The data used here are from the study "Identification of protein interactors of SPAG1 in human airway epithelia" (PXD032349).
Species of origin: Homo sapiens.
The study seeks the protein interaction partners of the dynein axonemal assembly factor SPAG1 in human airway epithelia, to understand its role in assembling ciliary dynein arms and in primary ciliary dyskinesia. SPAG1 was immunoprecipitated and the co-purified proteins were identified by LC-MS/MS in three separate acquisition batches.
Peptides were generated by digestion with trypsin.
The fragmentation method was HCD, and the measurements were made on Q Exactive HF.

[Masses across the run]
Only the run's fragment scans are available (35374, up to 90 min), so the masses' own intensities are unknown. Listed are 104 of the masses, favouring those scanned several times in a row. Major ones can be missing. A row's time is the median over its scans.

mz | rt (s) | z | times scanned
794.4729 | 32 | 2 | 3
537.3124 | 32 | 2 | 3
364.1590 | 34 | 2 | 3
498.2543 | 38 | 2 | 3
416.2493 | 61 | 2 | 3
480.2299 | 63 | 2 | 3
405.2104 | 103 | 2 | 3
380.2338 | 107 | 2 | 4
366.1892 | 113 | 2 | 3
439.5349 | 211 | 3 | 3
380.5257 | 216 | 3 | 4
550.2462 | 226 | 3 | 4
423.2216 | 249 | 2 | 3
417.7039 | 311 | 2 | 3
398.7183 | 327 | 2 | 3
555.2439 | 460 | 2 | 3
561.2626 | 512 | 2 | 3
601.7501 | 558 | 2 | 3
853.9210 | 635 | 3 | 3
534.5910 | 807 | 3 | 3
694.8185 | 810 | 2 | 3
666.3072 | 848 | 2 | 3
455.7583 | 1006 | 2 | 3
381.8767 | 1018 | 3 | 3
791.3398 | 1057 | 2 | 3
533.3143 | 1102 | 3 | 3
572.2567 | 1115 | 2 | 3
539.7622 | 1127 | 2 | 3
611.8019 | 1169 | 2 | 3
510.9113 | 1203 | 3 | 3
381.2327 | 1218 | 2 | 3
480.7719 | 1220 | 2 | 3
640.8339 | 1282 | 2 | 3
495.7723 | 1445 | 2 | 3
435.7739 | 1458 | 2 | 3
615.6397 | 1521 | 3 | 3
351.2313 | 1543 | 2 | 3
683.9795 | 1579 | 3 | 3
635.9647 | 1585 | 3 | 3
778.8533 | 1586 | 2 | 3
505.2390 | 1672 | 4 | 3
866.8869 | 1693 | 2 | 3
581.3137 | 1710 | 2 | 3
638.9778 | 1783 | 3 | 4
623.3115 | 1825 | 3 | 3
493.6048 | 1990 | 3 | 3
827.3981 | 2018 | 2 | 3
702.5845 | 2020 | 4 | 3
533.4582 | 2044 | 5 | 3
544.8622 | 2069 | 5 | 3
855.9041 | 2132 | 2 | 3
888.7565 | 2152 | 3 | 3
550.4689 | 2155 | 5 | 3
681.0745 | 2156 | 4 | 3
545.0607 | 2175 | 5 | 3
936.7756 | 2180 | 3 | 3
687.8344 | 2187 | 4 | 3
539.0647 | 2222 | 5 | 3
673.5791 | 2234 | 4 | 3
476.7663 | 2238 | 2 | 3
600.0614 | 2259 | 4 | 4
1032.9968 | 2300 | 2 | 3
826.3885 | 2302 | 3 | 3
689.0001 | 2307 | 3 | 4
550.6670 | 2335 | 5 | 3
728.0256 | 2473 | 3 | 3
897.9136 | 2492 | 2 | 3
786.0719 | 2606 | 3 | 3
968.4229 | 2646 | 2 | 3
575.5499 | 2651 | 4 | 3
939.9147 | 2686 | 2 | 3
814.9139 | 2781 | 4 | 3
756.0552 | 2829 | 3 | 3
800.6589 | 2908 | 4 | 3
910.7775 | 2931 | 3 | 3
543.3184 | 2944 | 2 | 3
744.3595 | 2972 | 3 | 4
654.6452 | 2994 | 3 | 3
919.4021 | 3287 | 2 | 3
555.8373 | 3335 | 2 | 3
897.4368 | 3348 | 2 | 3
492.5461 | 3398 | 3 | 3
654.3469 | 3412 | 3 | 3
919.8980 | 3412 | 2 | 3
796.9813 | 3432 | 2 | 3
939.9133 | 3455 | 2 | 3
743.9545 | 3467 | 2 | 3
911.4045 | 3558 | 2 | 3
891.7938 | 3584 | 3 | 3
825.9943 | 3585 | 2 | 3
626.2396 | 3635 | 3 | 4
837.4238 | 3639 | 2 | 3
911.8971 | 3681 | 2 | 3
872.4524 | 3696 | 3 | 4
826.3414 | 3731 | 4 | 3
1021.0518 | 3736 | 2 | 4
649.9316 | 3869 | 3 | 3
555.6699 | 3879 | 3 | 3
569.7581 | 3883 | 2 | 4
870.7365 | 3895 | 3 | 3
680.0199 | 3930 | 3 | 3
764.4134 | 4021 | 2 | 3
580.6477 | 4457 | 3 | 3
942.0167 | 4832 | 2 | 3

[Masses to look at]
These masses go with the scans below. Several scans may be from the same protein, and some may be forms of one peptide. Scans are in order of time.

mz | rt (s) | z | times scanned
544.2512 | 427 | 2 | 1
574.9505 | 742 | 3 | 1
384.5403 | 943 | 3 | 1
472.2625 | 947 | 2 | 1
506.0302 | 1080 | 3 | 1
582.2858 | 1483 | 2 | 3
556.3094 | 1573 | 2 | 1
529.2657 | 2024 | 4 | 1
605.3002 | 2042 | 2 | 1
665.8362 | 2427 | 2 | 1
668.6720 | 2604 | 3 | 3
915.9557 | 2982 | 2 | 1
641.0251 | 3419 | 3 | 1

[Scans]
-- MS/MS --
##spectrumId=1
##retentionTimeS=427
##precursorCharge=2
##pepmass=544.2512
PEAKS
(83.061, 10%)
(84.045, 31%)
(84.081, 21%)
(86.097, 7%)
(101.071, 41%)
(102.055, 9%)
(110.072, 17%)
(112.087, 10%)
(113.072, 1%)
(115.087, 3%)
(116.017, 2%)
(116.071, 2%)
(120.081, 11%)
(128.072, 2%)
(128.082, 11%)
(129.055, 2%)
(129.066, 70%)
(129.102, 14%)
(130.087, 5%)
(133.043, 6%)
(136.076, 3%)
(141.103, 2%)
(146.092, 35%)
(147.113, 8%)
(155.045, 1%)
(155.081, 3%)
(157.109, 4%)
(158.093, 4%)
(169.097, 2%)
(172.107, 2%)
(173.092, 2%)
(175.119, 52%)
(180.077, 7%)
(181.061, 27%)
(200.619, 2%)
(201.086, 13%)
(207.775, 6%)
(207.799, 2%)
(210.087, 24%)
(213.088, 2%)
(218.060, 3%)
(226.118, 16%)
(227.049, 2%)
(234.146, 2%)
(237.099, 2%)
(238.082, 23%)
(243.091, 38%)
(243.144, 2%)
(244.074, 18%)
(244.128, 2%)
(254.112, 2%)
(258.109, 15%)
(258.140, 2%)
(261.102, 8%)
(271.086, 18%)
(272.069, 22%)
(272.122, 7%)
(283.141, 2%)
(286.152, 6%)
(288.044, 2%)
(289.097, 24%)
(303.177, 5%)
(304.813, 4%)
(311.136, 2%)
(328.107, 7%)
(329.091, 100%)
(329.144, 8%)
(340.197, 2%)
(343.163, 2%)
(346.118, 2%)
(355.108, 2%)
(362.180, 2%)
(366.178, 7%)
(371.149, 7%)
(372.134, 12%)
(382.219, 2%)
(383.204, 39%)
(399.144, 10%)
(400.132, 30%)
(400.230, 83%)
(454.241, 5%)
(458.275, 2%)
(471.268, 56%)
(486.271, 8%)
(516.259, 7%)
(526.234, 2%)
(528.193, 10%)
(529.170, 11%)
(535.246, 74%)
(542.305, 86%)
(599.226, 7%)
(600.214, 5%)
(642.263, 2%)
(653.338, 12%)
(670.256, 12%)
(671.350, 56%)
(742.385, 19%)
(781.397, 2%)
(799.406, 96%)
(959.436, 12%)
Annotated peaks: 175.119 -> y1; 303.177 -> y2; 400.230 -> y3; 471.268 -> y4; 542.305 -> y5; 671.350 -> y6; 742.385 -> y7; 799.406 -> y8; 959.436 -> y9; 289.097 -> b2; 346.118 -> b3; 157.109 -> y1-18; 158.093 -> y1-17; 286.152 -> y2-17; 382.219 -> y3-18; 383.204 -> y3-17; 454.241 -> y4-17; 653.338 -> y6-18; 781.397 -> y8-18; 271.086 -> b2-18; 272.069 -> b2-17; 328.107 -> b3-18; 329.091 -> b3-17; 399.144 -> b4-18; 400.132 -> b4-17; 528.193 -> b5-18; 529.170 -> b5-17; 599.226 -> b6-18; 600.214 -> b6-17; 670.256 -> b7-18; 101.071 -> a1; 261.102 -> a2; 535.246 -> p-18^2; 129.066 -> internal-GA; 141.103 -> internal-AP-28; 169.097 -> internal-AP; 173.092 -> internal-AE-28; 201.086 -> internal-AE; 218.060 -> internal-C[+57.0215]G; 226.118 -> internal-PQ; 254.112 -> internal-AEA-18; 258.109 -> internal-GAE; 272.122 -> internal-AEA; 329.144 -> internal-GAEA; 343.163 -> internal-AEAA; 84.045 -> immonium E-18; 102.055 -> immonium E; 112.087 -> immonium R-17; 133.043 -> immonium C(cam)
Likeliest peptide: QC[+57.0215]GAEAAPQR - near certain, 99%
Protein: Scm-like with four MBT domains protein 1 (SFMBT1, Q9UHJ3)

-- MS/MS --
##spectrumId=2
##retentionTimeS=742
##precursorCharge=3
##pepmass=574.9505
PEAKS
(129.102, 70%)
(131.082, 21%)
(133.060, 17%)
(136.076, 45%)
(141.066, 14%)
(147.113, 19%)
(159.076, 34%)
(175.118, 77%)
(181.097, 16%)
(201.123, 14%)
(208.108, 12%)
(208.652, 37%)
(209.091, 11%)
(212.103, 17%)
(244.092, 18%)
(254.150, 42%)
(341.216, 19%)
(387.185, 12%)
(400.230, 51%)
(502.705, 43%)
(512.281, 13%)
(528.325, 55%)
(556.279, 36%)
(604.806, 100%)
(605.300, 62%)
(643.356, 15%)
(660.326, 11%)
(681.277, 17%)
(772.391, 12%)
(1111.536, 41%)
Annotated peaks: 175.118 -> y1; 400.230 -> y4; 528.325 -> y5; 643.356 -> y6; 772.391 -> y7; 1111.536 -> y10; 556.279 -> y10^2; 604.806 -> y11^2; 159.076 -> b2; 387.185 -> b4; 660.326 -> y12-17^2; 141.066 -> b2-18; 254.150 -> b3-18; 131.082 -> a2; 212.103 -> internal-PN; 244.092 -> internal-DQ
Likeliest peptide: GTLDQPPNQEDKPGAR - near certain, 99%
Protein: CRACD-like protein (CRACDL, Q6NV74)

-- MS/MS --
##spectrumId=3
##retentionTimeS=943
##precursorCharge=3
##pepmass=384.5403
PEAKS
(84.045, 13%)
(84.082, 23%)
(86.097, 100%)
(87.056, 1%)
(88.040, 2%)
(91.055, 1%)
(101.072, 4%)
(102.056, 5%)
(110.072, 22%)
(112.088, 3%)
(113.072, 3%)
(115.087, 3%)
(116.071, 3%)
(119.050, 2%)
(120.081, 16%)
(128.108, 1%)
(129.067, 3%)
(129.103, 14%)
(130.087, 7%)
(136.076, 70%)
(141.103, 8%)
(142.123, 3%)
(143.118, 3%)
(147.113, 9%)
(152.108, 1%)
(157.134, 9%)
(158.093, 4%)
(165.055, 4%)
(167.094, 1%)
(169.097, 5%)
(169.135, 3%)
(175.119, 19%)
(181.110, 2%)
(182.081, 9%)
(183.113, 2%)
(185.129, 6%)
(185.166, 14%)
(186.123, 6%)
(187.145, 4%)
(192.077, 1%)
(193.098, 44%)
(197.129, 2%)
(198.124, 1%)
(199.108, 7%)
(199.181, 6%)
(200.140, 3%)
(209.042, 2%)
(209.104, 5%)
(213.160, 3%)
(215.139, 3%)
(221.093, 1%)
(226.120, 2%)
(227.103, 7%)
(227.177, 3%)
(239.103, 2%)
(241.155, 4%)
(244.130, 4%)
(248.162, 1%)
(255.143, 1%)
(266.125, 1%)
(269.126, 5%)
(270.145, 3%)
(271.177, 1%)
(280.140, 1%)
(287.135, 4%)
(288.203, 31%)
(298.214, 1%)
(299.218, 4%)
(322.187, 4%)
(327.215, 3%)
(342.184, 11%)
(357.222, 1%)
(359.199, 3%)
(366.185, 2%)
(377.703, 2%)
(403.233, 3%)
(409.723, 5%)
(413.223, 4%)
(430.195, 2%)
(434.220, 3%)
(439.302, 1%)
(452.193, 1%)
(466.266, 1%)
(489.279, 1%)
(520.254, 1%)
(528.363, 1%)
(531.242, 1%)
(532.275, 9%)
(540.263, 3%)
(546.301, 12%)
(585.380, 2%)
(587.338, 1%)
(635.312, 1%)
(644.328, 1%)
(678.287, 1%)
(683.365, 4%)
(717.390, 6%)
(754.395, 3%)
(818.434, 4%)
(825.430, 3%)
Annotated peaks: 175.119 -> y1; 288.203 -> y2; 403.233 -> y3; 532.275 -> y4; 717.390 -> y5; 359.199 -> y5^2; 818.434 -> y6; 409.723 -> y6^2; 466.266 -> y7^2; 221.093 -> b2; 158.093 -> y1-17; 271.177 -> y2-17; 193.098 -> a2; 187.145 -> internal-LT-28; 197.129 -> internal-LT-18; 215.139 -> internal-LT; 430.195 -> internal-K[+57.0215]ED; 531.242 -> internal-TK[+57.0215]ED; 84.045 -> immonium E-18; 86.097 -> immonium L/I; 88.040 -> immonium D; 102.056 -> immonium E; 112.088 -> immonium R-17; 136.076 -> immonium Y
Likeliest peptide: GYLTK[+57.0215]EDLR - likely, 75%
Protein: Protein S100-A10 (S100A10, P60903), if the peptide is right

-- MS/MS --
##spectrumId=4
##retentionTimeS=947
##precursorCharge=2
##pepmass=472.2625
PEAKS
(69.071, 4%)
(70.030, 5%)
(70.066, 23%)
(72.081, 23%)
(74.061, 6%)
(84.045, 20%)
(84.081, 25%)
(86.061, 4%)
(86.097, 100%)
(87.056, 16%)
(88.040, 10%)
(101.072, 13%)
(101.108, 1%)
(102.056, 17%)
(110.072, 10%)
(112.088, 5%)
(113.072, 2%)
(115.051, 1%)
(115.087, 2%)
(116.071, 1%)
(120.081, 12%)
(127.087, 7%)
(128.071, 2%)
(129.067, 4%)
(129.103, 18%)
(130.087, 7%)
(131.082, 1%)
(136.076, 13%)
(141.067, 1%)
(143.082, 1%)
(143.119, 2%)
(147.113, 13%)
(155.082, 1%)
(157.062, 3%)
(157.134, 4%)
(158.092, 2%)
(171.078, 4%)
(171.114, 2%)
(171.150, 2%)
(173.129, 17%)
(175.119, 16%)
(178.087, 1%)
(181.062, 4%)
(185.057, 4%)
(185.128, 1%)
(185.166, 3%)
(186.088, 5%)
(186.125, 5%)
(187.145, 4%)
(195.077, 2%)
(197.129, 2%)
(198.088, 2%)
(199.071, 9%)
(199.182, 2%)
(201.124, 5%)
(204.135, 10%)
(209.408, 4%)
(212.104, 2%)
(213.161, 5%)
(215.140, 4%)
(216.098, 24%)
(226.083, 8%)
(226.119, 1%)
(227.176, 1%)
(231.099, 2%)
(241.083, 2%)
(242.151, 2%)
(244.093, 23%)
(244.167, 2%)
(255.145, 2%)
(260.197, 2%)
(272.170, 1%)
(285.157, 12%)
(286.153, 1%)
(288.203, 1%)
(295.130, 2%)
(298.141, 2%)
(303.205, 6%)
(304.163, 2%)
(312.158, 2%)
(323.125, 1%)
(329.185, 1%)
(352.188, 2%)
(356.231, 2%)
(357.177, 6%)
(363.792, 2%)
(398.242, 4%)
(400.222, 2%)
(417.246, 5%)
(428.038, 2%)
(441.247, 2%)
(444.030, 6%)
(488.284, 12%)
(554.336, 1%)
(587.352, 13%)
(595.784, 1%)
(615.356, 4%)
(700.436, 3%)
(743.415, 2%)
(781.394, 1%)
Annotated peaks: 147.113 -> y1; 204.135 -> y2; 303.205 -> y3; 417.246 -> y4; 488.284 -> y5; 587.352 -> y6; 700.436 -> y7; 244.093 -> b2; 357.177 -> b3; 129.103 -> y1-18; 130.087 -> y1-17; 186.125 -> y2-18; 400.222 -> y4-17; 226.083 -> b2-18; 87.056 -> a1; 216.098 -> a2; 329.185 -> a3; 143.119 -> internal-VA-28; 158.092 -> internal-AN-28; 171.114 -> internal-VA; 185.166 -> internal-IV-28; 186.088 -> internal-AN; 213.161 -> internal-IV; 285.157 -> internal-VAN; 398.242 -> internal-IVAN; 72.081 -> immonium V; 84.045 -> immonium E-18; 84.081 -> immonium K-17; 86.097 -> immonium L/I; 101.108 -> immonium K; 102.056 -> immonium E
Likeliest peptide: NEIVANVGK - near certain, 99%
Protein: Leucine-rich repeat flightless-interacting protein 1 (LRRFIP1, Q32MZ4)

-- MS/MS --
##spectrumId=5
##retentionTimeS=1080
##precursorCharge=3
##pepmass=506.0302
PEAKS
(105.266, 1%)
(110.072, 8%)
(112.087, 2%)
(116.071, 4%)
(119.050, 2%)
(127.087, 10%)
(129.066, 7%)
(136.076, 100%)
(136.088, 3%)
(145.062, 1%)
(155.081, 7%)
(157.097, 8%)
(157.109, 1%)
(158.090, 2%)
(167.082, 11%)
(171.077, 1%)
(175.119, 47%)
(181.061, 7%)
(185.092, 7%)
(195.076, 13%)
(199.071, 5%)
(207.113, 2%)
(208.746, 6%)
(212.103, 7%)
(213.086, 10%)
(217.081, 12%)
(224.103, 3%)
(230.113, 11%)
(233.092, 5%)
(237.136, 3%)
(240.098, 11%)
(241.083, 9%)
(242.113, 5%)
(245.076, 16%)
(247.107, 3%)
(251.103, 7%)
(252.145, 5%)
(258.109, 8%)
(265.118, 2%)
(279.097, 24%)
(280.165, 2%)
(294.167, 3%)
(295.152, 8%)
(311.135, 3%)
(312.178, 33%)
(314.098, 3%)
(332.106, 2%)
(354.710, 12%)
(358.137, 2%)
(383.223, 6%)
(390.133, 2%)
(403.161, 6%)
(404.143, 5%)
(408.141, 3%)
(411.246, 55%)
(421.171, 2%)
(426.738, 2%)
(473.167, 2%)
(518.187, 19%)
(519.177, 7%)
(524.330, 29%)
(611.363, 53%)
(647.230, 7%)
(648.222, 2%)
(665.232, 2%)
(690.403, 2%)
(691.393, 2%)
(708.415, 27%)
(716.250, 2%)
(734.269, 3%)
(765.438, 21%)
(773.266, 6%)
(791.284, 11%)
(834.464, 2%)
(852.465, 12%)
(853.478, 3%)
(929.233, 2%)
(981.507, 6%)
Annotated peaks: none made
Likeliest peptide: no reliable match

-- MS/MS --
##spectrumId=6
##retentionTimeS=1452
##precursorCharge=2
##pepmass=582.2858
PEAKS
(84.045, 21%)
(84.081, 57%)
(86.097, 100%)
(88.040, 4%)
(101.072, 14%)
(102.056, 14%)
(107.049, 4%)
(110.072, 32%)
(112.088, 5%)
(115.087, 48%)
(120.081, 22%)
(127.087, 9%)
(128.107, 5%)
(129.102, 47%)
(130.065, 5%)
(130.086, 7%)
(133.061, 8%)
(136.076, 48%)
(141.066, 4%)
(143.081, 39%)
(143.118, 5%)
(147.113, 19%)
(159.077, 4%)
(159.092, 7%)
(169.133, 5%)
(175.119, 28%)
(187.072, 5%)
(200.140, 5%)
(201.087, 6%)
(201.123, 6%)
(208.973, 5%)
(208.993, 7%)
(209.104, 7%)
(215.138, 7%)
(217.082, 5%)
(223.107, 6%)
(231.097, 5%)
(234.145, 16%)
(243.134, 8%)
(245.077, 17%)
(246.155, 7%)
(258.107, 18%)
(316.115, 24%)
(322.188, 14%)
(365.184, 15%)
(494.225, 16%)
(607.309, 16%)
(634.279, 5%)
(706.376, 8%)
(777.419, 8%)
Annotated peaks: 147.113 -> y1; 234.145 -> y2; 365.184 -> y3; 494.225 -> y4; 607.309 -> y5; 706.376 -> y6; 777.419 -> y7; 143.081 -> b2; 258.107 -> b3; 129.102 -> y1-18; 130.086 -> y1-17; 115.087 -> a2; 316.115 -> internal-ADE; 84.045 -> immonium E-18; 84.081 -> immonium K-17; 86.097 -> immonium L/I; 88.040 -> immonium D; 102.056 -> immonium E
Likeliest peptide: AADEAVIEMSK - near certain, 99%
Protein: Calcium-activated chloride channel regulator 4 (CLCA4, Q14CN2)

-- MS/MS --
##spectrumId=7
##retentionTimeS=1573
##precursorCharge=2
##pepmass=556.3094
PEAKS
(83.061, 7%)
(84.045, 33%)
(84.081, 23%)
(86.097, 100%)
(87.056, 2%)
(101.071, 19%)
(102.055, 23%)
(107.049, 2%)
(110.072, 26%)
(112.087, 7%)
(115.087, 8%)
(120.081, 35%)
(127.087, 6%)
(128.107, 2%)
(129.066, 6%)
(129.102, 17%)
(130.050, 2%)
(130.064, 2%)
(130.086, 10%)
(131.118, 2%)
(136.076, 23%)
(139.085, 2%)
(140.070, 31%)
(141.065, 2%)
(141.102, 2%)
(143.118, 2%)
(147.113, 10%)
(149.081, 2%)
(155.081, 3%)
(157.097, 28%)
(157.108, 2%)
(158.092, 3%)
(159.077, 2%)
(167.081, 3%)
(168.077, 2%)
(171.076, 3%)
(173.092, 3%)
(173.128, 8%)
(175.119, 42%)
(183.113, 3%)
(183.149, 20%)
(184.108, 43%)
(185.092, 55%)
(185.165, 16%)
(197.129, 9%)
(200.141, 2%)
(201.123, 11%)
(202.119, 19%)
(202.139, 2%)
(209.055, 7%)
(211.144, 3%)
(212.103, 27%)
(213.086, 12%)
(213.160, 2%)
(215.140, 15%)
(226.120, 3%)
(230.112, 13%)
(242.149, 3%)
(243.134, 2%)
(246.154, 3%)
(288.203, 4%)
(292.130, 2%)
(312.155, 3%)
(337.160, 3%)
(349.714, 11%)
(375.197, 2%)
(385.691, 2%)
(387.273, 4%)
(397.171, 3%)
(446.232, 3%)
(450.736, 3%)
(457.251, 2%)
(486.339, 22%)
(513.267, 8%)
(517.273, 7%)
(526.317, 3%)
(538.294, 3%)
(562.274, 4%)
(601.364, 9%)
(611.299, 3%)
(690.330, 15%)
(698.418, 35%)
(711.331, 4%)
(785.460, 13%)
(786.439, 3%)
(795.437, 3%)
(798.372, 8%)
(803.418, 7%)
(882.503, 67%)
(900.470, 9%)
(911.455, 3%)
Annotated peaks: 175.119 -> y1; 288.203 -> y2; 387.273 -> y3; 486.339 -> y4; 601.364 -> y5; 698.418 -> y6; 349.714 -> y6^2; 785.460 -> y7; 882.503 -> y8; 230.112 -> b2; 157.108 -> y1-18; 158.092 -> y1-17; 212.103 -> b2-18; 213.086 -> b2-17; 397.171 -> b4-17; 101.071 -> a1; 202.119 -> a2; 312.155 -> internal-PDV; 84.045 -> immonium Q-17; 86.097 -> immonium L/I; 112.087 -> immonium R-17
Likeliest peptide: QTPSPDVVLR - near certain, 99%
Protein: LIM and calponin homology domains-containing protein 1 (LIMCH1, Q9UPQ0)

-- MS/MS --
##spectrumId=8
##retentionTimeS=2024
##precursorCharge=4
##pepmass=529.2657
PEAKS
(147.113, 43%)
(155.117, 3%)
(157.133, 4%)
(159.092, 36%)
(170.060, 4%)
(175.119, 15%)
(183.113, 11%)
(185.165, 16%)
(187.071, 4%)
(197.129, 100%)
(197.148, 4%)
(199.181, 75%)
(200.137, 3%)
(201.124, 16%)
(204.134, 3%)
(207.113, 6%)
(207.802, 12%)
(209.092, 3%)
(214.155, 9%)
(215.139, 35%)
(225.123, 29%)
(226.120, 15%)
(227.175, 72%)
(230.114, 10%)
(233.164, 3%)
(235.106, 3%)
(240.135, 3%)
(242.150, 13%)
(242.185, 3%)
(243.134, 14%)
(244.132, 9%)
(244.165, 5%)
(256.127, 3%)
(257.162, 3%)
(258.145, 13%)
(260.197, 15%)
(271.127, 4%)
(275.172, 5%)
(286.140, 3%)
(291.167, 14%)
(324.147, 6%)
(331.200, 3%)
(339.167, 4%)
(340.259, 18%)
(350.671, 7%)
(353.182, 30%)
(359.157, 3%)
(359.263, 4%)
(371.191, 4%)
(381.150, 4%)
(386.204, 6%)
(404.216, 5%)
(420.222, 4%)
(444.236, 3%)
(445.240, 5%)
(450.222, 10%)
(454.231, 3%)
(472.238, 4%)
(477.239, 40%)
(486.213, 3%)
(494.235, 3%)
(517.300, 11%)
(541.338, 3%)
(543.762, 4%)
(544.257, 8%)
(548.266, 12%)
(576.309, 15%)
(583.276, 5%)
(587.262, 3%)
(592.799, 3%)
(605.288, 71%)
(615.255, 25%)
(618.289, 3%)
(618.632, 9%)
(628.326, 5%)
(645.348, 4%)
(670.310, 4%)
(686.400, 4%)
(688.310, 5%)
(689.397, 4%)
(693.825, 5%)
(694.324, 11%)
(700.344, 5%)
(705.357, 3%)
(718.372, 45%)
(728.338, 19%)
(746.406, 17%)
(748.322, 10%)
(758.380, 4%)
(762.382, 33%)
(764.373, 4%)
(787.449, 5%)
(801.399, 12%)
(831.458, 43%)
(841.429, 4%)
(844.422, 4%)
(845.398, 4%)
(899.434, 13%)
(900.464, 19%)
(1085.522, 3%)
Annotated peaks: 147.113 -> y1; 260.197 -> y2; 359.263 -> y3; 705.357 -> y6; 353.182 -> y6^2; 762.382 -> y7; 899.434 -> y8; 450.222 -> y8^2; 1085.522 -> y9; 592.799 -> y10^2; 693.825 -> y12^2; 243.134 -> b2; 371.191 -> b3; 618.632 -> b16^3; 242.185 -> y2-18; 225.123 -> b2-18; 215.139 -> a2; 286.140 -> internal-GEV; 359.157 -> internal-DKD; 472.238 -> internal-LDKD; 159.092 -> immonium W; 694.324 -> y12^2 13C
Likeliest peptide: ELQLDKDSVWHGC[+57.0215]GEVLK with an M+1 precursor - near certain, 99%
Protein: Scm-like with four MBT domains protein 1 (SFMBT1, Q9UHJ3)

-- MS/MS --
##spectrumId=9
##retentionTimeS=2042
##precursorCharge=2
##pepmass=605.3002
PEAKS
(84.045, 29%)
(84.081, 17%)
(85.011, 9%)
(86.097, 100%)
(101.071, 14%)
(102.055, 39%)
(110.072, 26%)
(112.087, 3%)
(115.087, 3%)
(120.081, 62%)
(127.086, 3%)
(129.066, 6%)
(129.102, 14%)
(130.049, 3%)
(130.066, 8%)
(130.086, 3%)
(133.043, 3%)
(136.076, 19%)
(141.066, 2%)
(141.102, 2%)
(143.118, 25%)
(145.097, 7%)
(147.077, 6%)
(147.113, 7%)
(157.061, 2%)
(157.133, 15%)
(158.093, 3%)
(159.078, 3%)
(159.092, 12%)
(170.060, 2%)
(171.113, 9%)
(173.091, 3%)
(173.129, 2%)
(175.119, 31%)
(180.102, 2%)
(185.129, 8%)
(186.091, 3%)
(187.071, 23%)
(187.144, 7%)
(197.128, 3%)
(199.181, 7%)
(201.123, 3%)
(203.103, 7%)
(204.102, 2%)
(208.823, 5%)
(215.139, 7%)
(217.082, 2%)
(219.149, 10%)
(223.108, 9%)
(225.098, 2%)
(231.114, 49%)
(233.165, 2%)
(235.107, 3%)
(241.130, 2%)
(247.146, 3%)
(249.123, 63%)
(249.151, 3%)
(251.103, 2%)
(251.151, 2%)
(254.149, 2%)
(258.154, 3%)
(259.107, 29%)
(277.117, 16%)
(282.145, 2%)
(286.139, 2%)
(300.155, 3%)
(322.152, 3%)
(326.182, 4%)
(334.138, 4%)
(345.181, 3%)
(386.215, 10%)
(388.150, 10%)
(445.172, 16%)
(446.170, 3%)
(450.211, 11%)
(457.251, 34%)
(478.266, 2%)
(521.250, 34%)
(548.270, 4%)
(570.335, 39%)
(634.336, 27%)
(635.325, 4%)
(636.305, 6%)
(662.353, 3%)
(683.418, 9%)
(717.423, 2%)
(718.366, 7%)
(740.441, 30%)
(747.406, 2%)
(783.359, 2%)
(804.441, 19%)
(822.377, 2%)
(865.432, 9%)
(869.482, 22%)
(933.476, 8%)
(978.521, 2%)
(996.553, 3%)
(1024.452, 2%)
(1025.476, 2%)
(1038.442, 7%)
Annotated peaks: 175.119 -> y1; 322.152 -> y2; 450.211 -> y3; 521.250 -> y4; 634.336 -> y5; 747.406 -> y6; 804.441 -> y7; 933.476 -> y8; 277.117 -> b2; 158.093 -> y1-17; 258.154 -> y2-64; 386.215 -> y3-64; 457.251 -> y4-64; 570.335 -> y5-64; 683.418 -> y6-64; 740.441 -> y7-64; 869.482 -> y8-64; 259.107 -> b2-18; 388.150 -> b3-18; 445.172 -> b4-18; 102.055 -> a1; 249.123 -> a2; 143.118 -> internal-GL-28; 157.133 -> internal-LA-28; 159.078 -> internal-EG-28; 171.113 -> internal-GL; 185.129 -> internal-LA; 187.071 -> internal-EG; 282.145 -> internal-EGL-18; 300.155 -> internal-EGL; 334.138 -> internal-FEG; 84.045 -> immonium E-18; 86.097 -> immonium L/I; 101.071 -> immonium Q; 112.087 -> immonium R-17; 120.081 -> immonium F
Likeliest peptide: EFEGLLAQM[+15.9949]R - near certain, 99%
Protein: LIM and calponin homology domains-containing protein 1 (LIMCH1, Q9UPQ0)

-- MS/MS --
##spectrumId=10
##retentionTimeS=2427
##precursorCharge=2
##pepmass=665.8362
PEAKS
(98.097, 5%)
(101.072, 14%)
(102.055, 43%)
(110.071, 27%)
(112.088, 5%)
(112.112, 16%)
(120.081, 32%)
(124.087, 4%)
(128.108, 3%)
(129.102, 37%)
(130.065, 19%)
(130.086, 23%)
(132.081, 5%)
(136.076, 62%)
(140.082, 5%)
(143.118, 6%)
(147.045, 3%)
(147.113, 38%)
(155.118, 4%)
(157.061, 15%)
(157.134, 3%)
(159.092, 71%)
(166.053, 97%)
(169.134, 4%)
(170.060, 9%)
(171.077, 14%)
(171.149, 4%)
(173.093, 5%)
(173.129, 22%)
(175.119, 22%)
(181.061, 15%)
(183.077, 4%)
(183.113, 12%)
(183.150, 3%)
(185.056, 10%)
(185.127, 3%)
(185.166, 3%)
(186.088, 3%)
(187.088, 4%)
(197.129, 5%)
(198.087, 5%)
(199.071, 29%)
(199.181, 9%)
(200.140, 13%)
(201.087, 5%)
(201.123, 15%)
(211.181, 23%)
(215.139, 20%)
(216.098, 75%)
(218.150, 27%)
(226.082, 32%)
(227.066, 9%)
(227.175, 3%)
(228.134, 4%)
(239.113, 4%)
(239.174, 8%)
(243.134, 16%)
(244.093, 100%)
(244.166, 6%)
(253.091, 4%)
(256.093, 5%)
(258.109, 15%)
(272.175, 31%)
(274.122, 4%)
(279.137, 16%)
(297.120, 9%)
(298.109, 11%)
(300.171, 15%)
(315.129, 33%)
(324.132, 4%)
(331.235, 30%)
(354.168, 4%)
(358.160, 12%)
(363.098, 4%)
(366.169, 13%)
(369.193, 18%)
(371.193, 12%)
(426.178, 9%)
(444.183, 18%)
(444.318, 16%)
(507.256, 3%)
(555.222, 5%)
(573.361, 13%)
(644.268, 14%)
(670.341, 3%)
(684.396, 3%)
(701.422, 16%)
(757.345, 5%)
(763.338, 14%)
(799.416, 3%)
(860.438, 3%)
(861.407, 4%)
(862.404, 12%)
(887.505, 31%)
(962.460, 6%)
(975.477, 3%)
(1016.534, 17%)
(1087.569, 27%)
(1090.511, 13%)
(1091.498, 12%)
Annotated peaks: 147.113 -> y1; 218.150 -> y2; 331.235 -> y3; 444.318 -> y4; 573.361 -> y5; 701.422 -> y6; 887.505 -> y7; 1016.534 -> y8; 1087.569 -> y9; 244.093 -> b2; 315.129 -> b3; 129.102 -> y1-18; 130.086 -> y1-17; 200.140 -> y2-18; 201.123 -> y2-17; 684.396 -> y6-17; 226.082 -> b2-18; 227.066 -> b2-17; 297.120 -> b3-18; 298.109 -> b3-17; 216.098 -> a2; 371.193 -> internal-QEI; 101.072 -> immonium Q; 102.055 -> immonium E; 159.092 -> immonium W
Likeliest peptide: NEAEWQEILAK - near certain, 99%
Protein: Scm-like with four MBT domains protein 1 (SFMBT1, Q9UHJ3)

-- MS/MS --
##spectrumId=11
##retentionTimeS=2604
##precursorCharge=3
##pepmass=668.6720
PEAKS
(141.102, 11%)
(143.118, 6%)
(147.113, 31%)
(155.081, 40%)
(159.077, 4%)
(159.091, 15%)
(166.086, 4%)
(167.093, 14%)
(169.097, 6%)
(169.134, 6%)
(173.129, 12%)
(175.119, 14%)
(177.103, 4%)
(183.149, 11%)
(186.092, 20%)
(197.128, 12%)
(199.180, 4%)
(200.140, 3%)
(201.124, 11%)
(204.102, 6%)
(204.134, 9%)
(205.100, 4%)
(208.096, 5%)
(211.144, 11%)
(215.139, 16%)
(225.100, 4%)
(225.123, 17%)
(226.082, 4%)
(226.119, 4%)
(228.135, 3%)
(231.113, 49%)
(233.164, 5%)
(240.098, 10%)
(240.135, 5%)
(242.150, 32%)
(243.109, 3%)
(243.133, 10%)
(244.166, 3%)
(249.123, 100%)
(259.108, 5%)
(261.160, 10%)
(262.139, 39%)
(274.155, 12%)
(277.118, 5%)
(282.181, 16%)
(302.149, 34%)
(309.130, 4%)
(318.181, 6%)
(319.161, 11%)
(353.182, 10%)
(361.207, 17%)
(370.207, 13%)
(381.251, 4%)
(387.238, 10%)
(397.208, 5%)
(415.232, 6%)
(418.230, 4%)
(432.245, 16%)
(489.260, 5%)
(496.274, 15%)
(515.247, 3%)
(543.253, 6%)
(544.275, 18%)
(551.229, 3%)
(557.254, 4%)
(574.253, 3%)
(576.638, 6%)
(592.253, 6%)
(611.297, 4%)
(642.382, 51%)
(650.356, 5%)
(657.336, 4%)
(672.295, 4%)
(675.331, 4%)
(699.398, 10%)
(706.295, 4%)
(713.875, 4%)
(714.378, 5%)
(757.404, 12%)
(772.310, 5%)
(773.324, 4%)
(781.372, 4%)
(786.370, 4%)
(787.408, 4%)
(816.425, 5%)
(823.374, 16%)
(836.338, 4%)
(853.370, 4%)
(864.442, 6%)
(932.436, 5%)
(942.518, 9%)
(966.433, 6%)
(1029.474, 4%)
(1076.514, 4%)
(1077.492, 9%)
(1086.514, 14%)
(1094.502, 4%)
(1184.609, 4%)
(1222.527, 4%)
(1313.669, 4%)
Annotated peaks: 147.113 -> y1; 262.139 -> y2; 361.207 -> y3; 432.245 -> y4; 642.382 -> y6; 757.404 -> y7; 942.518 -> y8; 1184.609 -> y10; 1313.669 -> y11; 657.336 -> y11^2; 713.875 -> y12^2; 787.408 -> y13^2; 864.442 -> y15^2; 576.638 -> y15^3; 277.118 -> b2; 370.207 -> y7-18^2; 259.108 -> b2-18; 249.123 -> a2; 282.181 -> internal-PLA; 302.149 -> internal-FPG; 318.181 -> internal-GFL; 381.251 -> internal-PLAV; 397.208 -> internal-DPLA; 415.232 -> internal-PGFL; 496.274 -> internal-PLAVD; 543.253 -> internal-NQK[+57.0215]D; 544.275 -> internal-PGFLE; 714.378 -> y12^2 13C
Likeliest peptide: EFPGFLENQK[+57.0215]DPLAVDK - very likely, 90%
Protein: Protein S100-A10 (S100A10, P60903)

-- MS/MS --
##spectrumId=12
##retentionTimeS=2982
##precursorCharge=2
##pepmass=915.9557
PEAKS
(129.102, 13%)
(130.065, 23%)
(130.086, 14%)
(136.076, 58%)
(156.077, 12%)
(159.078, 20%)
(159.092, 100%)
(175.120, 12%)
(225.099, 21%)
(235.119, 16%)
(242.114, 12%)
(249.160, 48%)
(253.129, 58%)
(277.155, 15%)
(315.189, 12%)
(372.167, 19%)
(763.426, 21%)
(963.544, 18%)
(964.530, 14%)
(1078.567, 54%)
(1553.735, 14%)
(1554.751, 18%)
Annotated peaks: 175.120 -> y1; 763.426 -> y7; 963.544 -> y9; 1078.567 -> y10; 1553.735 -> y14; 277.155 -> b2; 249.160 -> a2; 136.076 -> immonium Y; 1554.751 -> y14 13C
Likeliest peptide: YITDC[+57.0215]VDSLSLSTLSR with an M+1 precursor - very likely, 90%
Protein: Zinc finger MYND domain-containing protein 10 (ZMYND10, O75800)

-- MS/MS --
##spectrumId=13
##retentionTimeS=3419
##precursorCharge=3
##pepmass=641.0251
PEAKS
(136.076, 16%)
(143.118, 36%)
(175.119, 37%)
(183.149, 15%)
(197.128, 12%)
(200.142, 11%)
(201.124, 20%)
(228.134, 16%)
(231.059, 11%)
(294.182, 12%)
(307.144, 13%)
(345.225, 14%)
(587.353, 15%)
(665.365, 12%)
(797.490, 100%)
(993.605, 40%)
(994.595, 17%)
Annotated peaks: 175.119 -> y1; 345.225 -> y3; 587.353 -> y5; 294.182 -> y5^2; 797.490 -> y7; 993.605 -> y9; 197.128 -> internal-PV
Likeliest peptide: QTLIGAC[+57.0215]SPPVPLLEGLR - very likely, 90%
Protein: Scm-like with four MBT domains protein 1 (SFMBT1, Q9UHJ3)

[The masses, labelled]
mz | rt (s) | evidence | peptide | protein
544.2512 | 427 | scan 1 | QC[+57.0215]GAEAAPQR | SFMBT1
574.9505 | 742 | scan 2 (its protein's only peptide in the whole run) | GTLDQPPNQEDKPGAR | CRACDL (rests on one peptide)
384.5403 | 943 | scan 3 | GYLTK[+57.0215]EDLR (uncertain) | S100A10, if the peptide is right
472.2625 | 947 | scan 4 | NEIVANVGK | LRRFIP1
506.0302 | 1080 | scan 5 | not assigned | -
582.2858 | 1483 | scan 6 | AADEAVIEMSK | CLCA4
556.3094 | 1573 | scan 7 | QTPSPDVVLR | LIMCH1
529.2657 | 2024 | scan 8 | ELQLDKDSVWHGC[+57.0215]GEVLK with an M+1 precursor | SFMBT1
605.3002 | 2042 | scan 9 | EFEGLLAQM[+15.9949]R | LIMCH1
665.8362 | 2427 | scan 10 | NEAEWQEILAK | SFMBT1
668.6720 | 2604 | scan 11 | EFPGFLENQK[+57.0215]DPLAVDK | S100A10
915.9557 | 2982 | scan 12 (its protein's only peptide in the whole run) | YITDC[+57.0215]VDSLSLSTLSR with an M+1 precursor | ZMYND10 (rests on one peptide)
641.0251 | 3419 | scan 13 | QTLIGAC[+57.0215]SPPVPLLEGLR | SFMBT1

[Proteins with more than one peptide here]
- Scans 1, 8, 10 and 13: 4 peptides of Scm-like with four MBT domains protein 1 (SFMBT1, Q9UHJ3). These scans cover residues 136-153, 240-250, 364-373 and 558-575 of its 866 residues.
- Scans 7 and 9: 2 peptides of LIM and calponin homology domains-containing protein 1 (LIMCH1, Q9UPQ0). These scans cover residues 152-161 and 214-223 of its 1083 residues.